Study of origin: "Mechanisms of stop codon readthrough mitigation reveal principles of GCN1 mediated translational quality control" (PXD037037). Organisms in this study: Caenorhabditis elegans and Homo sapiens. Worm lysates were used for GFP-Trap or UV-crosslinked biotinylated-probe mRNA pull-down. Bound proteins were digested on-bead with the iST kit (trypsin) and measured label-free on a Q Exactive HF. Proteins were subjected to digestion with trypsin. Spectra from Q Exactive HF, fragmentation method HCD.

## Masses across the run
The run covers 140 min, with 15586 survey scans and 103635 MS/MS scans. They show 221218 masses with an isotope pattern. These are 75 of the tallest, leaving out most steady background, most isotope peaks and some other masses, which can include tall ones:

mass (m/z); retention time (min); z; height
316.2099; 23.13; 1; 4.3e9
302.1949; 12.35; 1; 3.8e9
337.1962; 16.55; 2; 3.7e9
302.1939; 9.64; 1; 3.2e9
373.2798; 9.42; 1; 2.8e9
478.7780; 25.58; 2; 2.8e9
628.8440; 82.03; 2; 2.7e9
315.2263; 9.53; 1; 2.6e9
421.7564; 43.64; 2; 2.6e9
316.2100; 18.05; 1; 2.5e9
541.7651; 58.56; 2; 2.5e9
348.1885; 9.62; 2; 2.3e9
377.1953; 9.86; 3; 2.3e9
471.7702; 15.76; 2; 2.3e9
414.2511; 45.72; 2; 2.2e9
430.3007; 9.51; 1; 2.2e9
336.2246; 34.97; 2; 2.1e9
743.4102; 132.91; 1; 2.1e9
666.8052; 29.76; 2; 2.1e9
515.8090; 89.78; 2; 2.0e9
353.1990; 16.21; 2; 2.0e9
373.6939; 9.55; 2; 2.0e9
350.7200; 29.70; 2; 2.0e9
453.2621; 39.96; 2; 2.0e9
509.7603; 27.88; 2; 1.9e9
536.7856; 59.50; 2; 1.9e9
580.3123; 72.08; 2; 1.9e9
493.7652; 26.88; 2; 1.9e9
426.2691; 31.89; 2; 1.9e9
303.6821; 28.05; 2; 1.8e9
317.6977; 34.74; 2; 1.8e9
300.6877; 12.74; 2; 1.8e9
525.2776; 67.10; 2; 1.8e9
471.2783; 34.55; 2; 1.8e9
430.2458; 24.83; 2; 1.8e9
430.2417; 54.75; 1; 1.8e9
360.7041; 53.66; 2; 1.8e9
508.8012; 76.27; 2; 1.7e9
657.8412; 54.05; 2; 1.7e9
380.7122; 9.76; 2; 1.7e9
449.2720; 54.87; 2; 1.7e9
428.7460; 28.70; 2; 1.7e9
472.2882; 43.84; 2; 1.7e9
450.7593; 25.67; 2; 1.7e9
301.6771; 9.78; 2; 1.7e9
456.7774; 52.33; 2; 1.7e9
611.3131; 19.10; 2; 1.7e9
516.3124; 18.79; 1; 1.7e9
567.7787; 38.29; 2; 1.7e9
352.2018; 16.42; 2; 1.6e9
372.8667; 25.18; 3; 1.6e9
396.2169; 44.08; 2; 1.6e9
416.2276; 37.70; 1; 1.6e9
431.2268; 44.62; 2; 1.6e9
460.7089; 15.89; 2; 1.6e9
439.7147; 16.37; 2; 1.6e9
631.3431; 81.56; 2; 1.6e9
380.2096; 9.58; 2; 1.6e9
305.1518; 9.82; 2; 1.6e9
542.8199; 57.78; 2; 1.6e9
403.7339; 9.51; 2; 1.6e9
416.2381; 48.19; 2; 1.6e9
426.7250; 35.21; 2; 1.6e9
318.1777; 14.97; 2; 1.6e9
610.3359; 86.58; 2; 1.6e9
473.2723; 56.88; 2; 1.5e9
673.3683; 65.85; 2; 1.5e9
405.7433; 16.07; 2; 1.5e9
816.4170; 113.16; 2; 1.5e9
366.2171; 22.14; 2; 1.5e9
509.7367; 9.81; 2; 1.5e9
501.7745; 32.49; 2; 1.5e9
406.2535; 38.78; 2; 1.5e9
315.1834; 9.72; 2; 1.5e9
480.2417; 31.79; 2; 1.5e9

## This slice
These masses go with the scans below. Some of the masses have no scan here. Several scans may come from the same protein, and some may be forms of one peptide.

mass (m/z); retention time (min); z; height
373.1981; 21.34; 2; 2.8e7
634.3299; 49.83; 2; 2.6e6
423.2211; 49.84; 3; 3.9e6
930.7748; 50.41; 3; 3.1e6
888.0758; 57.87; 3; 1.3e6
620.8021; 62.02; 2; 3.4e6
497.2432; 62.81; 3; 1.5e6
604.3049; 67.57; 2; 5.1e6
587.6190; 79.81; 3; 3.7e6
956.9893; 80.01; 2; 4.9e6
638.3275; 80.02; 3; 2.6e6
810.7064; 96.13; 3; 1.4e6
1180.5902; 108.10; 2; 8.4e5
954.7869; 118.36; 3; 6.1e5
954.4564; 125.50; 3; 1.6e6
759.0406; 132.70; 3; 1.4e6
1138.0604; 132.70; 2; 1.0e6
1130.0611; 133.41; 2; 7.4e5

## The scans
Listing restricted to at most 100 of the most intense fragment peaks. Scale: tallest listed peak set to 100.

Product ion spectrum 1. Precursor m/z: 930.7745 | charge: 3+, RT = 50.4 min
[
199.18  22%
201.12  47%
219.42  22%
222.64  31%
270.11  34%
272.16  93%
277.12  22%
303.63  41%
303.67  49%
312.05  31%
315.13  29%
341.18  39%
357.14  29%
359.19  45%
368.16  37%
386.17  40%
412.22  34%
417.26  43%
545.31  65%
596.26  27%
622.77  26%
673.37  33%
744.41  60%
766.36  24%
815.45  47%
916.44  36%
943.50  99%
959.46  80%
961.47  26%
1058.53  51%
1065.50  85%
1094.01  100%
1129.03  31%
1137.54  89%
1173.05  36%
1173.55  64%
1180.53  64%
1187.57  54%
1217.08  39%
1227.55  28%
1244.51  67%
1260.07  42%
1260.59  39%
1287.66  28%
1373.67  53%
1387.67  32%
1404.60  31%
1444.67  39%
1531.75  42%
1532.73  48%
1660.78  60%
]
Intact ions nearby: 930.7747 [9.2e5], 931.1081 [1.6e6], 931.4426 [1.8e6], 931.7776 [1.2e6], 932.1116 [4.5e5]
Candidate sequences:
1) SALSSASGPDSGIESASVEDQAAQGAGGRK | confident
Source protein: Kinesin-like protein KIF7 (KIF7, Q2M1P5, Homo sapiens)
Identified fragments: 201.12 is int(LS), 270.11 is int(GPD), 272.16 is b3, 315.13 is int(DQA), 341.18 is b4-H2O, 357.14 is int(SGPD), 359.19 is b4, 386.17 is int(DQAA), 417.26 is y4, 545.31 is y6, 673.37 is y7, 744.41 is y8, 815.45 is y9, 943.50 is y10, 959.46 is y20++, 1058.53 is y11, 1065.50 is y22++, 1094.01 is y23++, 1129.03 is y24-NH3++, 1137.54 is y24++, 1173.05 is y25++, 1173.55 is y25++ isotope, 1187.57 is y12, 1260.07 is y27++, 1373.67 is y14, 1531.75 is y16, 1660.78 is y17

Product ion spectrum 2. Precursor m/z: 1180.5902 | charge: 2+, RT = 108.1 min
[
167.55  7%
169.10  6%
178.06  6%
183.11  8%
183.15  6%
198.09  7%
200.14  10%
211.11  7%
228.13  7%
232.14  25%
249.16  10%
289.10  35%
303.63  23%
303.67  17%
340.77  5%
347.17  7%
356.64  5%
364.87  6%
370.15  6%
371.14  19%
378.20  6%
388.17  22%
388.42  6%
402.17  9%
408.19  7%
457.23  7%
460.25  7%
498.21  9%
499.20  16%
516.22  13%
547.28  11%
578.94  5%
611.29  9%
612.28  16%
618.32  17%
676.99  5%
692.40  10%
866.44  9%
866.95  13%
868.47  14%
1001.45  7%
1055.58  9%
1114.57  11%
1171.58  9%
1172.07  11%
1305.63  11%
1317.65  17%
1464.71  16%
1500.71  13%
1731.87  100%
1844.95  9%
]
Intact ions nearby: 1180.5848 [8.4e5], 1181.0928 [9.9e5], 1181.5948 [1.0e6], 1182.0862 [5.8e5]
Candidate sequences:
1) QVC[Carbamidomethyl]QLPGLFSYAQHIASIDGR | confident
Source protein: Mitochondrial carrier homolog 2 (MTCH2, Q9Y6C9, Homo sapiens)
Identified fragments: 200.14 is a2, 211.11 is b2-NH3, 228.13 is b2, 232.14 is y2, 289.10 is int(C[Carbamidomethyl]Q), 347.17 is y3, 370.15 is b3-H2O, 371.14 is b3-NH3, 388.17 is b3, 460.25 is y4, 498.21 is b4-H2O, 499.20 is b4-NH3, 516.22 is b4, 547.28 is y5, 611.29 is b5-H2O, 612.28 is b5-NH3, 618.32 is y6, 866.44 is y16++, 866.95 is y16++ isotope, 868.47 is y8, 1171.58 is parent-H2O++, 1172.07 is parent-NH3++, 1317.65 is y12, 1464.71 is y13, 1731.87 is y16, 1844.95 is y17

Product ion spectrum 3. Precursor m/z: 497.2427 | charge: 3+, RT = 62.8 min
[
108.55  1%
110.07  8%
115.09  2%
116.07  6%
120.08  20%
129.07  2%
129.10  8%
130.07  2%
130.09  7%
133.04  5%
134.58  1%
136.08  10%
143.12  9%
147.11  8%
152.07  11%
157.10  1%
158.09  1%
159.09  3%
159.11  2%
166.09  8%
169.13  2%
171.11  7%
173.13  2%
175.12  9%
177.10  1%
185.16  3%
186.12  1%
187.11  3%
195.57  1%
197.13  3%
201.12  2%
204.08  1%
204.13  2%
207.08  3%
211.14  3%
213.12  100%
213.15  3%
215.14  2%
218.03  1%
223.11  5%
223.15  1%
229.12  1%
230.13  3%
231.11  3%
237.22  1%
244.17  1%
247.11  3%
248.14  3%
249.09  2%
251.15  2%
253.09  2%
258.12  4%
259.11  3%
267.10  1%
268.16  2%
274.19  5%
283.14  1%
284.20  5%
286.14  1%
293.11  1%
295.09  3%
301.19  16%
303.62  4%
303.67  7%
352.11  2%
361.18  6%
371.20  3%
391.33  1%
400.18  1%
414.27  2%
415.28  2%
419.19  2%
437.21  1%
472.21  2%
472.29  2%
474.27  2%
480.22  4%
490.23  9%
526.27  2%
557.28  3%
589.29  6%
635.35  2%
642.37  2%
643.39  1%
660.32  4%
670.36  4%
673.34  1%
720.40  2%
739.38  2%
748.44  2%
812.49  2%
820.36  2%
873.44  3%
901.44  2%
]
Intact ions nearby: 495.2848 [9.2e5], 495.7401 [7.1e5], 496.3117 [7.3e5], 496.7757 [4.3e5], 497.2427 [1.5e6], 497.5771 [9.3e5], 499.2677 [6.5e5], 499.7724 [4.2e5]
Candidate sequences:
1) VRDWLC[Carbamidomethyl]AVEGER | confident
Source protein: Kinesin-like protein KIF7 (KIF7, Q2M1P5, Homo sapiens)
Identified fragments: 120.08 is b2-NH3++, 133.04 is imm C(cam), 158.09 is y1-NH3, 159.09 is imm W, 175.12 is y1, 177.10 is b3-H2O++, 286.14 is y5-H2O++, 361.18 is y3, 371.20 is b3, 472.21 is y4-H2O, 490.23 is y4, 557.28 is b4, 589.29 is y5, 642.37 is a5, 660.32 is y6, 670.36 is b5, 820.36 is y7, 873.44 is a7, 901.44 is b7

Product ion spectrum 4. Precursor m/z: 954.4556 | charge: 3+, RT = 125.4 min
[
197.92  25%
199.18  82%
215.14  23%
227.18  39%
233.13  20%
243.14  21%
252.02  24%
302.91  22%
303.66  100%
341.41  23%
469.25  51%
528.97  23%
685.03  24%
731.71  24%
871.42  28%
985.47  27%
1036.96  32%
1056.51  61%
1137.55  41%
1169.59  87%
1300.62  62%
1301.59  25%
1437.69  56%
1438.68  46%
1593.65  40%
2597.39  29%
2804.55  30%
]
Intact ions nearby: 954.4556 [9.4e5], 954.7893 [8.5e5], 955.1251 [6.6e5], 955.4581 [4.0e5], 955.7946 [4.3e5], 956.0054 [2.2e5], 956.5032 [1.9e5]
Candidate sequences:
1) LLTNM[Oxidation]TVTNEYQHMLANSISDFFR | fairly confident
Source protein: Armadillo repeat-containing X-linked protein 3 (ARMCX3, Q9UH62, Homo sapiens)
Identified fragments: 199.18 is a2, 215.14 is int(LT), 227.18 is b2, 469.25 is y3, 871.42 is y7, 985.47 is y8, 1036.96 is y17++, 1056.51 is y9, 1169.59 is y10, 1300.62 is y11, 1437.69 is y12

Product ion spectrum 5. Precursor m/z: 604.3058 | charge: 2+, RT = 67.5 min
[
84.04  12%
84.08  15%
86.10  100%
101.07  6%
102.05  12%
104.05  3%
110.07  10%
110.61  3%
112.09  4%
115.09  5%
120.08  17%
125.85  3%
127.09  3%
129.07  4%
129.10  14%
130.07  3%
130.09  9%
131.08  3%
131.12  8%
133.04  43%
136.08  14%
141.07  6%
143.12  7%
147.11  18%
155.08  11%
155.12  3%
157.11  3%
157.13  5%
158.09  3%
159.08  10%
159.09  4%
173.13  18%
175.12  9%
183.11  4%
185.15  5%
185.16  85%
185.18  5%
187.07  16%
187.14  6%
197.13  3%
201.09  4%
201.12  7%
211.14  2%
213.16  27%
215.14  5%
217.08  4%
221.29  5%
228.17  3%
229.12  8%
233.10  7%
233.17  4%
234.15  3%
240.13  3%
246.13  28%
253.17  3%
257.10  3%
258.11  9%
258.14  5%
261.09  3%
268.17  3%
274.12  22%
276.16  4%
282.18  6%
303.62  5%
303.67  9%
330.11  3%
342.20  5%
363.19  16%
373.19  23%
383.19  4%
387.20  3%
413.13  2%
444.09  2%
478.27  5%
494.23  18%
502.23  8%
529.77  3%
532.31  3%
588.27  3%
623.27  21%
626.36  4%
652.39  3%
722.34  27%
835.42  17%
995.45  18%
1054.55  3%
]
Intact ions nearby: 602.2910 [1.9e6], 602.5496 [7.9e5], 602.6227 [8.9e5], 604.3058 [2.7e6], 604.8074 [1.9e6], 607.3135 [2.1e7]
Candidate sequences:
1) VLC[Carbamidomethyl]LVEMSEK | confident
Source protein: Armadillo repeat-containing X-linked protein 3 (ARMCX3, Q9UH62, Homo sapiens)
Identified fragments: 84.04 is imm E-H2O, 84.08 is imm K-NH3, 86.10 is imm L/I, 102.05 is imm E, 104.05 is imm M, 129.10 is y1-H2O, 130.09 is y1-NH3, 133.04 is imm C(cam), 147.11 is y1, 185.16 is a2, 201.12 is int(VE-CO), 213.16 is b2, 217.08 is int(SE), 229.12 is int(VE), 233.10 is int(EM-CO), 246.13 is int(LC[Carbamidomethyl]-CO), 258.14 is y2-H2O, 261.09 is int(EM), 274.12 is int(LC[Carbamidomethyl]), 276.16 is y2, 303.62 is y5-NH3++, 342.20 is int(LVE), 363.19 is y3, 373.19 is b3, 387.20 is int(LC[Carbamidomethyl]L), 494.23 is y4, 502.23 is int(C[Carbamidomethyl]LVE), 623.27 is y5, 722.34 is y6, 835.42 is y7, 995.45 is y8

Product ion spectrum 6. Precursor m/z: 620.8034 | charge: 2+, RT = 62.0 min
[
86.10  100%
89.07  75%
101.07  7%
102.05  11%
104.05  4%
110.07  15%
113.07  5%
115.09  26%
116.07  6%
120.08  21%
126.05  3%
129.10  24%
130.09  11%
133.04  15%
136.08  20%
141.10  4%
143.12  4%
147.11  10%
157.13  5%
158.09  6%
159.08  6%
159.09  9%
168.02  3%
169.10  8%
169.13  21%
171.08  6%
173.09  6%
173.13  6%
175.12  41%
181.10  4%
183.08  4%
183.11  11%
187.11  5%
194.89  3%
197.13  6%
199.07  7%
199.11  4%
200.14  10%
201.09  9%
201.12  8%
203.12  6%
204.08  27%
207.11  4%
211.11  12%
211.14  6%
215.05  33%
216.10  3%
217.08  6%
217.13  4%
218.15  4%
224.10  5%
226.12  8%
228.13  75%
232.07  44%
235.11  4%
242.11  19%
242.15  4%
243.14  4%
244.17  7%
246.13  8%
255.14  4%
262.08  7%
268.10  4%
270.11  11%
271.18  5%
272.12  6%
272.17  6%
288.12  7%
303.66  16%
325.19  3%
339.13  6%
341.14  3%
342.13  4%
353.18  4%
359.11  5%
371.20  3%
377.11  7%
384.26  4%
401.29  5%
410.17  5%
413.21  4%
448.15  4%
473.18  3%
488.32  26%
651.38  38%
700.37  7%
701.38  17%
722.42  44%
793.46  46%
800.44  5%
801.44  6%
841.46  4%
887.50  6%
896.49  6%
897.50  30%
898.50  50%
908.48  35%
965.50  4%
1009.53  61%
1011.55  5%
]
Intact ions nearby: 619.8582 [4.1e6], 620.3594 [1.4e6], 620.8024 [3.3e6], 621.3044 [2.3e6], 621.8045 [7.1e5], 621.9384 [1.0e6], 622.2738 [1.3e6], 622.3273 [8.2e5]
Candidate sequences:
1) AC[Carbamidomethyl]TDAAYSLLR | confident
Source protein: Kinesin-like protein KIF7 (KIF7, Q2M1P5, Homo sapiens)
Identified fragments: 86.10 is imm L/I, 133.04 is imm C(cam), 136.08 is imm Y, 158.09 is y1-NH3, 175.12 is y1, 204.08 is a2, 232.07 is b2, 270.11 is int(TDA-H2O), 271.18 is y2-NH3, 288.12 is int(TDA), 377.11 is int(C[Carbamidomethyl]TD), 384.26 is y3-NH3, 401.29 is y3, 448.15 is b4, 488.32 is y4, 651.38 is y5, 722.42 is y6, 793.46 is y7, 908.48 is y8, 1009.53 is y9

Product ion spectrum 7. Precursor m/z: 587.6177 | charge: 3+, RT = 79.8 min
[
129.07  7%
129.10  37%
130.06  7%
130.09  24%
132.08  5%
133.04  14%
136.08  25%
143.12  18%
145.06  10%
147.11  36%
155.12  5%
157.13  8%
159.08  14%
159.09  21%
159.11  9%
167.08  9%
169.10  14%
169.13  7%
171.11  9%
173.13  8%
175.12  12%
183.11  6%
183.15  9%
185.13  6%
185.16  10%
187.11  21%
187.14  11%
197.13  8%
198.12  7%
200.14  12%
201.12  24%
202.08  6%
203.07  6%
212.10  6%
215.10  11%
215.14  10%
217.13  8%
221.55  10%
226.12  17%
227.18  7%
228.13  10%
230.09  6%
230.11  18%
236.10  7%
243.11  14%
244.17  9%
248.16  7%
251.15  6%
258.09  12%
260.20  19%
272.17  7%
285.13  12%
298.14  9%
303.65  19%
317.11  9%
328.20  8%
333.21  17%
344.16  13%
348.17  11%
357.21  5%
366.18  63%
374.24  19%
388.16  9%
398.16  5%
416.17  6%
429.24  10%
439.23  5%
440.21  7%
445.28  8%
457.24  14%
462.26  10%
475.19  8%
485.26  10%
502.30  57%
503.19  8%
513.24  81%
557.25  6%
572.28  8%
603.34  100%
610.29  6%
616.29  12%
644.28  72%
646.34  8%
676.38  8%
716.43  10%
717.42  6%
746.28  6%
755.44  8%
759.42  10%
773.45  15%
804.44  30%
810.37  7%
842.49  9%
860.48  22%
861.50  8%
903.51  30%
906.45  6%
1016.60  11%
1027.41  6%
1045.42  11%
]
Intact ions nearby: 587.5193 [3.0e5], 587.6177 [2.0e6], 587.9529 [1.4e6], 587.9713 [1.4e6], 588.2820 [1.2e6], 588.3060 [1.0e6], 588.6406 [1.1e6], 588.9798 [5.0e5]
Candidate sequences:
1) DIHFMPC[Carbamidomethyl]SGLTGANLK | leaning
2) DIHFMPC[Carbamidomethyl]SGLTGANIK | doubtful
The I/L forms fit the peaks equally well.
Source protein: Eukaryotic peptide chain release factor GTP-binding subunit ERF3A (GSPT1, P15170, Homo sapiens) (or a close relative)
Identified fragments, taking the likeliest candidate: 129.07 is int(GA), 129.10 is y1-H2O, 130.09 is y1-NH3, 133.04 is imm C(cam), 143.12 is int(GL-CO), 145.06 is int(SG), 147.11 is y1, 159.08 is int(TG), 171.11 is int(GL), 187.14 is int(LT-CO), 197.13 is int(LT-H2O), 200.14 is int(NL-CO), 201.12 is a2, 212.10 is int(TGA-H2O), 215.14 is int(LT), 228.13 is int(NL), 230.11 is int(TGA), 243.11 is int(GAN), 251.15 is int(IH), 258.09 is int(PC[Carbamidomethyl]), 260.20 is y2, 285.13 is int(HF), 344.16 is int(TGAN), 348.17 is b3-H2O, 357.21 is y3-NH3, 366.18 is b3, 374.24 is y3, 416.17 is int(HFM), 445.28 is y4, 502.30 is y5, 513.24 is b4, 603.34 is y6, 616.29 is y12-NH3++, 644.28 is b5, 716.43 is y7, 755.44 is y8-H2O, 773.45 is y8, 860.48 is y9, 1027.41 is b9-H2O, 1045.42 is b9

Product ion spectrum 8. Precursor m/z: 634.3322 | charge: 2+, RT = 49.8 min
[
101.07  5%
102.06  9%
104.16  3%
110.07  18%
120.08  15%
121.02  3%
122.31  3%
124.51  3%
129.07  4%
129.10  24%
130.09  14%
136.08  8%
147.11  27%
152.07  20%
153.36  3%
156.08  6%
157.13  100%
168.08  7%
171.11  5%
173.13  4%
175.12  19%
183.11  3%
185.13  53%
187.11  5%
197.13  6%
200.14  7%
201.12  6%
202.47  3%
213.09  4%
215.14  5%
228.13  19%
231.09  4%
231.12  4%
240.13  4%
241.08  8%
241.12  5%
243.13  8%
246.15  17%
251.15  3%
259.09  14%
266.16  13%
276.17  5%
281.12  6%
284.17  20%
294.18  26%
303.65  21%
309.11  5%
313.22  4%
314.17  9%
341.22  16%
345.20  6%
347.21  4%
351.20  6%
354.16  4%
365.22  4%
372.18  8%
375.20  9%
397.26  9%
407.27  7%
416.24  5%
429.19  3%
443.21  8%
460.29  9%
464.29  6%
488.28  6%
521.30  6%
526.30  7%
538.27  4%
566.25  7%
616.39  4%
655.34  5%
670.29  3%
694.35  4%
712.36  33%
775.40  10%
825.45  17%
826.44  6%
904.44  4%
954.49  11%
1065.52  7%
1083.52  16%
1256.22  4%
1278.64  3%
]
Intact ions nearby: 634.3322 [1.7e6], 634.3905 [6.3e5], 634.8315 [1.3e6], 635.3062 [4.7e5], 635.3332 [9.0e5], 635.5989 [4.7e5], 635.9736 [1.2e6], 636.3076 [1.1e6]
Candidate sequences:
1) ALEELGEELHK | fairly confident
Source protein: Kinesin-like protein KIF7 (KIF7, Q2M1P5, Homo sapiens)
Identified fragments: 102.06 is imm E, 110.07 is imm H, 129.10 is y1-H2O, 130.09 is y1-NH3, 147.11 is y1, 157.13 is a2, 171.11 is int(LG), 185.13 is b2, 215.14 is int(LE-CO), 241.08 is int(EE-H2O), 243.13 is int(LE), 259.09 is int(EE), 266.16 is y2-H2O, 284.17 is y2, 314.17 is b3, 372.18 is int(LEE), 397.26 is y3, 443.21 is b4, 526.30 is y4, 655.34 is y5, 694.35 is y6-H2O, 712.36 is y6, 825.45 is y7, 954.49 is y8, 1065.52 is y9-H2O, 1083.52 is y9

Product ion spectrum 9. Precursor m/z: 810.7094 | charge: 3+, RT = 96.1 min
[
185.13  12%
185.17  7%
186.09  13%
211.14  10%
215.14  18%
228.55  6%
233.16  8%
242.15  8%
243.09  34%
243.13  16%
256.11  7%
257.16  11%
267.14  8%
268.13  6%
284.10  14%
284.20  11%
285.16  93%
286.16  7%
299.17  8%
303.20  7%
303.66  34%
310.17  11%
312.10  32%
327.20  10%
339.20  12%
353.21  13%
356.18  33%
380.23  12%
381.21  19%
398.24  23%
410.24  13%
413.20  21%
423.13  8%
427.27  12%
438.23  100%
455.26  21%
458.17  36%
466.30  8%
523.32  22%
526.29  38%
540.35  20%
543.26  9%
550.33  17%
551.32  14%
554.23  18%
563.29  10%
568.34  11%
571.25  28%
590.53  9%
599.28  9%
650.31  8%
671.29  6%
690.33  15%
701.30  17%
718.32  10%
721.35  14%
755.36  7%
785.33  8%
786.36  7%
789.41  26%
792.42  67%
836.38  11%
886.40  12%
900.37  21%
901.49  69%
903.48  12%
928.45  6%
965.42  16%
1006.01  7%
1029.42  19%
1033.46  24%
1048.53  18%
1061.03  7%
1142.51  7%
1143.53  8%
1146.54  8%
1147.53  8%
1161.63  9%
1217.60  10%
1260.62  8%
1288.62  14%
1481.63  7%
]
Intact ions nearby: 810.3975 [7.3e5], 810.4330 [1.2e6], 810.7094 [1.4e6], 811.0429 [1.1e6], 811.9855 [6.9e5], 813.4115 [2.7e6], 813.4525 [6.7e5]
Candidate sequences:
1) LEEENRDFLAALEDAM[Oxidation]EQYK | confident
Source protein: Kinesin-like protein KIF7 (KIF7, Q2M1P5, Homo sapiens)
Identified fragments: 215.14 is a2, 243.13 is b2, 310.17 is y2, 438.23 is y3, 690.33 is y12-H2O++, 721.35 is y6-CH4SO, 836.38 is y7-CH4SO, 886.40 is b7, 900.37 is y7, 965.42 is y8-CH4SO, 1029.42 is y8, 1033.46 is b8, 1142.51 is y9, 1146.54 is b9, 1217.60 is b10, 1260.62 is a11, 1288.62 is b11

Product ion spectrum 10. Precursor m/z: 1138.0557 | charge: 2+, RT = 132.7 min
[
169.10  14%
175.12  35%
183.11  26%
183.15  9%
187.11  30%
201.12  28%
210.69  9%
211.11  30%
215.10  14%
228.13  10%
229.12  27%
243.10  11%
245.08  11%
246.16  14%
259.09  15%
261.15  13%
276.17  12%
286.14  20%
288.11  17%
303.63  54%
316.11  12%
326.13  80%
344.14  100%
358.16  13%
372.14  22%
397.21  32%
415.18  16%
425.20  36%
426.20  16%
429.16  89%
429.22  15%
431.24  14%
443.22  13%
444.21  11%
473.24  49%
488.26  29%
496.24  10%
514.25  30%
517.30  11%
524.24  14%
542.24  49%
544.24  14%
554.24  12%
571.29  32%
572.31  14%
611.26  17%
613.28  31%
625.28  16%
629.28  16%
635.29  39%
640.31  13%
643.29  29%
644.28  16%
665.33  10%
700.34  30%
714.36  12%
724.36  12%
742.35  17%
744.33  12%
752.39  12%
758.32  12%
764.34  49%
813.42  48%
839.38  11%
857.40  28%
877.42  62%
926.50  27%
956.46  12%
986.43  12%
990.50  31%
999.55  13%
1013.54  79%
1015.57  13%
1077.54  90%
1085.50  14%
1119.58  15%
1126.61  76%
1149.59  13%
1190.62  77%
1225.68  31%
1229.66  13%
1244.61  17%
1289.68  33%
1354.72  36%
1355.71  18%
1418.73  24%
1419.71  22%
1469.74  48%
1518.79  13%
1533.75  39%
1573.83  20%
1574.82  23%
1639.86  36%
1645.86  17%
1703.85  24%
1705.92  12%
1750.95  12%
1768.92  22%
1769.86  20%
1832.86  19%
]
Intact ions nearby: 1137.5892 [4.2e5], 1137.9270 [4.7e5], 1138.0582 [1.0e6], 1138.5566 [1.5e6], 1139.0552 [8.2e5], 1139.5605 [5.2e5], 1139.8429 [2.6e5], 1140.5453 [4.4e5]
Candidate sequences:
1) EVDVEGLDEVLSLLEM[Oxidation]GNAAR | confident
Source protein: Kinesin-like protein KIF7 (KIF7, Q2M1P5, Homo sapiens)
Identified fragments: 175.12 is y1, 201.12 is a2, 211.11 is b2-H2O, 229.12 is b2, 246.16 is y2, 286.14 is int(VEG), 326.13 is b3-H2O, 344.14 is b3, 425.20 is b4-H2O, 431.24 is y4, 443.22 is b4, 488.26 is y5, 554.24 is b5-H2O, 571.29 is y6-CH4SO, 611.26 is b6-H2O, 629.28 is b6, 635.29 is y6, 700.34 is y7-CH4SO, 714.36 is a7, 724.36 is b7-H2O, 742.35 is b7, 764.34 is y7, 813.42 is y8-CH4SO, 839.38 is b8-H2O, 877.42 is y8, 926.50 is y9-CH4SO, 986.43 is b9, 990.50 is y9, 1013.54 is y10-CH4SO, 1077.54 is y10, 1085.50 is b10, 1126.61 is y11-CH4SO, 1190.62 is y11, 1225.68 is y12-CH4SO, 1289.68 is y12, 1354.72 is y13-CH4SO, 1418.73 is y13, 1533.75 is y14, 1639.86 is y16-CH4SO, 1703.85 is y16, 1769.86 is b16-H2O

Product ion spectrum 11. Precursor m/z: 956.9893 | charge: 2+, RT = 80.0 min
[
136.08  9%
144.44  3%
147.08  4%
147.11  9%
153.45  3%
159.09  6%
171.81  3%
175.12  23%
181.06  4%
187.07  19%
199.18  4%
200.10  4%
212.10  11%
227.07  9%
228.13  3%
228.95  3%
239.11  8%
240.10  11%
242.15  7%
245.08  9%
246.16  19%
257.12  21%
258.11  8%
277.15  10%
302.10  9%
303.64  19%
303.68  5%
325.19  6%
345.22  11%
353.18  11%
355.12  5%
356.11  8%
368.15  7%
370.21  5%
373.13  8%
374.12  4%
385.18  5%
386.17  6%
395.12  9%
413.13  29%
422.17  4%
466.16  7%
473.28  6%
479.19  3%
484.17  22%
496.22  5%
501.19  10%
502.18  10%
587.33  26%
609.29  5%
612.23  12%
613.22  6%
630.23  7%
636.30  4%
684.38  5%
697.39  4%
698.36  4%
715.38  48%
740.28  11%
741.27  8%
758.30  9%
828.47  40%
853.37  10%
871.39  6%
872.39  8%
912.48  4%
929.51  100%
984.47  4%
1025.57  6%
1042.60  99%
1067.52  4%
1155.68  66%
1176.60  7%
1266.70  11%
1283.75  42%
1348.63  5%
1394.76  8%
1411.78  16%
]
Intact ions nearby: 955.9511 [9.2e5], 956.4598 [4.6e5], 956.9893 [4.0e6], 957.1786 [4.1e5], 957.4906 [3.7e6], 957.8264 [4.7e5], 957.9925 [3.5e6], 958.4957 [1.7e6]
Candidate sequences:
1) EDEGAQQLLTLQNQVAR | confident
Source protein: Kinesin-like protein KIF7 (KIF7, Q2M1P5, Homo sapiens)
Identified fragments: 175.12 is y1, 187.07 is int(EG), 200.10 is int(AQ), 227.07 is b2-H2O, 228.13 is int(QV), 240.10 is int(EGA-H2O), 242.15 is int(QL), 245.08 is b2, 246.16 is y2, 257.12 is int(QQ), 258.11 is int(EGA), 302.10 is int(DEG), 345.22 is y3, 356.11 is b3-H2O, 370.21 is int(QQL), 373.13 is int(DEGA), 374.12 is b3, 385.18 is int(GAQQ), 386.17 is int(EGAQ), 413.13 is b4-H2O, 473.28 is y4, 484.17 is b5-H2O, 502.18 is b5, 587.33 is y5, 612.23 is b6-H2O, 613.22 is b6-NH3, 630.23 is b6, 697.39 is y12-H2O++, 698.36 is y6-NH3, 715.38 is y6, 740.28 is b7-H2O, 741.27 is b7-NH3, 758.30 is b7, 828.47 is y7, 853.37 is b8-H2O, 871.39 is b8, 912.48 is y8-NH3, 929.51 is y8, 984.47 is b9, 1025.57 is y9-NH3, 1042.60 is y9, 1155.68 is y10, 1266.70 is y11-NH3, 1283.75 is y11, 1394.76 is y12-NH3, 1411.78 is y12

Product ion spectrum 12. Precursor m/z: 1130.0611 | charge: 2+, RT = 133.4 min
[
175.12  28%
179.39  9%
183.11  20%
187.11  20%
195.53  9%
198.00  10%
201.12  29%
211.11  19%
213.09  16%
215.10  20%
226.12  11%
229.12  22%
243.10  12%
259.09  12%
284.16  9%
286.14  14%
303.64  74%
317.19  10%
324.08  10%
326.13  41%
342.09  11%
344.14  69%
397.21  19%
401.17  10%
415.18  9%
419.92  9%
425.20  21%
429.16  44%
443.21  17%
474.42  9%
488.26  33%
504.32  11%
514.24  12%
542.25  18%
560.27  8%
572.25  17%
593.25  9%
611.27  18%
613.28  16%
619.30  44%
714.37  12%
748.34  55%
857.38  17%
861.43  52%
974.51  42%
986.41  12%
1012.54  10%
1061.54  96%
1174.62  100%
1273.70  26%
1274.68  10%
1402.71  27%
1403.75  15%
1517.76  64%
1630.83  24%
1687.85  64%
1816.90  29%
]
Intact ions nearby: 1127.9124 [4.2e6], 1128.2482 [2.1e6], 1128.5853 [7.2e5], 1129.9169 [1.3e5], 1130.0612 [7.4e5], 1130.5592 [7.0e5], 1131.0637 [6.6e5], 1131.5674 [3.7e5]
Against scan 10, the neutral mass is about 15.99 Da lighter. Shared peaks include that scan's b2, b3, b4, y1 and y5. Moved by the same mass: scan 10's y6 to 619.30, y7 to 748.34, y8 to 861.43, y9 to 974.51, y10 to 1061.54.
Candidate sequences:
1) EVDVEGLDEVLSLLEMGNAAR | confident
Source protein: Kinesin-like protein KIF7 (KIF7, Q2M1P5, Homo sapiens)
Identified fragments: 175.12 is y1, 187.11 is int(VD-CO), 201.12 is a2, 211.11 is b2-H2O, 215.10 is int(VD), 229.12 is b2, 286.14 is int(VEG), 317.19 is y3, 326.13 is b3-H2O, 344.14 is b3, 401.17 is int(DVEG), 425.20 is b4-H2O, 443.21 is b4, 488.26 is y5, 572.25 is b5, 611.27 is b6-H2O, 619.30 is y6, 748.34 is y7, 857.38 is b8, 861.43 is y8, 974.51 is y9, 1061.54 is y10, 1174.62 is y11, 1273.70 is y12, 1517.76 is y14, 1630.83 is y15, 1687.85 is y16, 1816.90 is y17

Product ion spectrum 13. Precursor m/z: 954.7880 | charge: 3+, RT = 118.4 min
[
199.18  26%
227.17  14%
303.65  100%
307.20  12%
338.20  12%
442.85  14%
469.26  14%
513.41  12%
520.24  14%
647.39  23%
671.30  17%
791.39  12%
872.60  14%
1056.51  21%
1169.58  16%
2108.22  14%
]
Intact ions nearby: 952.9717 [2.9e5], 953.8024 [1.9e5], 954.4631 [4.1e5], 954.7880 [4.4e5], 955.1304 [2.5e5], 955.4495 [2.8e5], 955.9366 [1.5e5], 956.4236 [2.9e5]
Candidate sequences:
1) LLTNM[Oxidation]TVTNEYQHMLANSISDFFR as its M+1 isotope | doubtful
2) LLTNMTVTNEYQHM[Oxidation]LANSISDFFR as its M+1 isotope | doubtful
Same sequence; the site is what is uncertain.
Source protein: Armadillo repeat-containing X-linked protein 3 (ARMCX3, Q9UH62, Homo sapiens), if the peptide is right
Identified fragments, taking the likeliest candidate: 199.18 is a2, 227.17 is b2, 469.26 is y3, 671.30 is y5, 1056.51 is y9, 1169.58 is y10

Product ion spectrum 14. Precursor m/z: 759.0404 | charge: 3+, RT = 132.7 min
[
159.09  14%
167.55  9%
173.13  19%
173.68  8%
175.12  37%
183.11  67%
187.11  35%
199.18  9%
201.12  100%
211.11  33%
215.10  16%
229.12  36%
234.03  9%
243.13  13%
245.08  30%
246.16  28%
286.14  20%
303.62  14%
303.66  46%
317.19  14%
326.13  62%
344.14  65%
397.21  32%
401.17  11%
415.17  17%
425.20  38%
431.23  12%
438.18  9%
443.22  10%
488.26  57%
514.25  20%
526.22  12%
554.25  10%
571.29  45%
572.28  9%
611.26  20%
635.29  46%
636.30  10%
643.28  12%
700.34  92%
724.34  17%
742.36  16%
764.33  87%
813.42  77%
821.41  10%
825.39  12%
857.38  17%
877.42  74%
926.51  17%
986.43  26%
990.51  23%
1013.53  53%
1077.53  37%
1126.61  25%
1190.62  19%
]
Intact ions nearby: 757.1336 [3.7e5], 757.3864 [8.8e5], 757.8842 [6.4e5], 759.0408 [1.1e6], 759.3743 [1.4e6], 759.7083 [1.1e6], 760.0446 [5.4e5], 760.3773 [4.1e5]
The same neutral mass as scan 10, in a different charge state and at about the same time. Shared peaks include that scan's y4, y5, y6, y7, y8, y9, y10 and y11.
Candidate sequences:
1) EVDVEGLDEVLSLLEM[Oxidation]GNAAR | confident
Source protein: Kinesin-like protein KIF7 (KIF7, Q2M1P5, Homo sapiens)
Identified fragments: 175.12 is y1, 187.11 is int(VD-CO), 201.12 is a2, 211.11 is b2-H2O, 215.10 is int(VD), 229.12 is b2, 243.13 is int(LE), 245.08 is int(DE), 246.16 is y2, 286.14 is int(VEG), 317.19 is y3, 326.13 is b3-H2O, 344.14 is b3, 401.17 is int(DVEG), 425.20 is b4-H2O, 431.23 is y4, 443.22 is b4, 488.26 is y5, 554.25 is b5-H2O, 571.29 is y6-CH4SO, 611.26 is b6-H2O, 635.29 is y6, 700.34 is y7-CH4SO, 724.34 is b7-H2O, 742.36 is b7, 764.33 is y7, 813.42 is y8-CH4SO, 857.38 is b8, 877.42 is y8, 926.51 is y9-CH4SO, 986.43 is b9, 990.51 is y9, 1013.53 is y10-CH4SO, 1077.53 is y10, 1126.61 is y11-CH4SO, 1190.62 is y11

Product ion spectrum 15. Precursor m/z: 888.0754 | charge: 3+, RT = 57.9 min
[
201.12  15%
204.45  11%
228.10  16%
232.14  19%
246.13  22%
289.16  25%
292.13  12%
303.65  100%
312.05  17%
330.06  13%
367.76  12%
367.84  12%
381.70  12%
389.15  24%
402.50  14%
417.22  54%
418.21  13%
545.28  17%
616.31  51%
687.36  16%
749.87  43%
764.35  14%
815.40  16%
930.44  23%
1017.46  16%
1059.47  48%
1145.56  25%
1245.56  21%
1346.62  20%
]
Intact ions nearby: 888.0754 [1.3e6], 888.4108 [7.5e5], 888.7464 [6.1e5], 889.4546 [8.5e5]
Against scan 1, the neutral mass is about 128.10 Da lighter. Moved by the same mass: that scan's y4 to 289.16 (y3 here), y6 to 417.22 (y5 here), y7 to 545.28 (y6 here), y8 to 616.31 (y7 here), y9 to 687.36 (y8 here).
Candidate sequences:
1) SALSSASGPDSGIESASVEDQAAQGAGGR | fairly confident
Source protein: Kinesin-like protein KIF7 (KIF7, Q2M1P5, Homo sapiens)
Identified fragments: 201.12 is int(LS), 232.14 is y2, 289.16 is y3, 417.22 is y5, 545.28 is y6, 616.31 is y7, 687.36 is y8, 815.40 is y9, 930.44 is y10, 1017.46 is b12, 1059.47 is y11, 1245.56 is y13, 1346.62 is b15

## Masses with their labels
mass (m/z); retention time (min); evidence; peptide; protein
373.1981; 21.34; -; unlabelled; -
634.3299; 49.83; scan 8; ALEELGEELHK; KIF7
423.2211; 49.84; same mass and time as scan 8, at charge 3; ALEELGEELHK; KIF7
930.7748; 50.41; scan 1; SALSSASGPDSGIESASVEDQAAQGAGGRK; KIF7
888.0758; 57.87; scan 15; SALSSASGPDSGIESASVEDQAAQGAGGR; KIF7
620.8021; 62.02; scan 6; AC[Carbamidomethyl]TDAAYSLLR; KIF7
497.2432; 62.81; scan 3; VRDWLC[Carbamidomethyl]AVEGER; KIF7
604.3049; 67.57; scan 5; VLC[Carbamidomethyl]LVEMSEK; ARMCX3
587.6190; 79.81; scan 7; DIHFMPC[Carbamidomethyl]SGLTGANLK (I or L uncertain); GSPT1 (or a close relative)
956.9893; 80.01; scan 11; EDEGAQQLLTLQNQVAR; KIF7
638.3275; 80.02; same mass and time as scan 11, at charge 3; EDEGAQQLLTLQNQVAR; KIF7
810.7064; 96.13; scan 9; LEEENRDFLAALEDAM[Oxidation]EQYK; KIF7
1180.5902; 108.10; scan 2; QVC[Carbamidomethyl]QLPGLFSYAQHIASIDGR; MTCH2
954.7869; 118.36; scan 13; LLTNM[Oxidation]TVTNEYQHMLANSISDFFR as its M+1 isotope (only a guess); ARMCX3, if the peptide is right
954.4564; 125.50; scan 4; LLTNM[Oxidation]TVTNEYQHMLANSISDFFR; ARMCX3
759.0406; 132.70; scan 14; EVDVEGLDEVLSLLEM[Oxidation]GNAAR; KIF7
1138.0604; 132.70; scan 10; EVDVEGLDEVLSLLEM[Oxidation]GNAAR; KIF7
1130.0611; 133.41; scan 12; EVDVEGLDEVLSLLEMGNAAR; KIF7

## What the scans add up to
- Scans 1, 3, 6, 8, 9, 10, 11, 12, 14 and 15: 8 peptides of Kinesin-like protein KIF7 (KIF7, Q2M1P5, Homo sapiens). These scans cover residues 183-203, 414-424, 440-518 and 928-938 of its 1343 residues.
- Scans 4 and 5: 2 peptides of Armadillo repeat-containing X-linked protein 3 (ARMCX3, Q9UH62, Homo sapiens). These scans cover residues 126-135 and 227-250 of its 379 residues. Scan 13 may belong here too.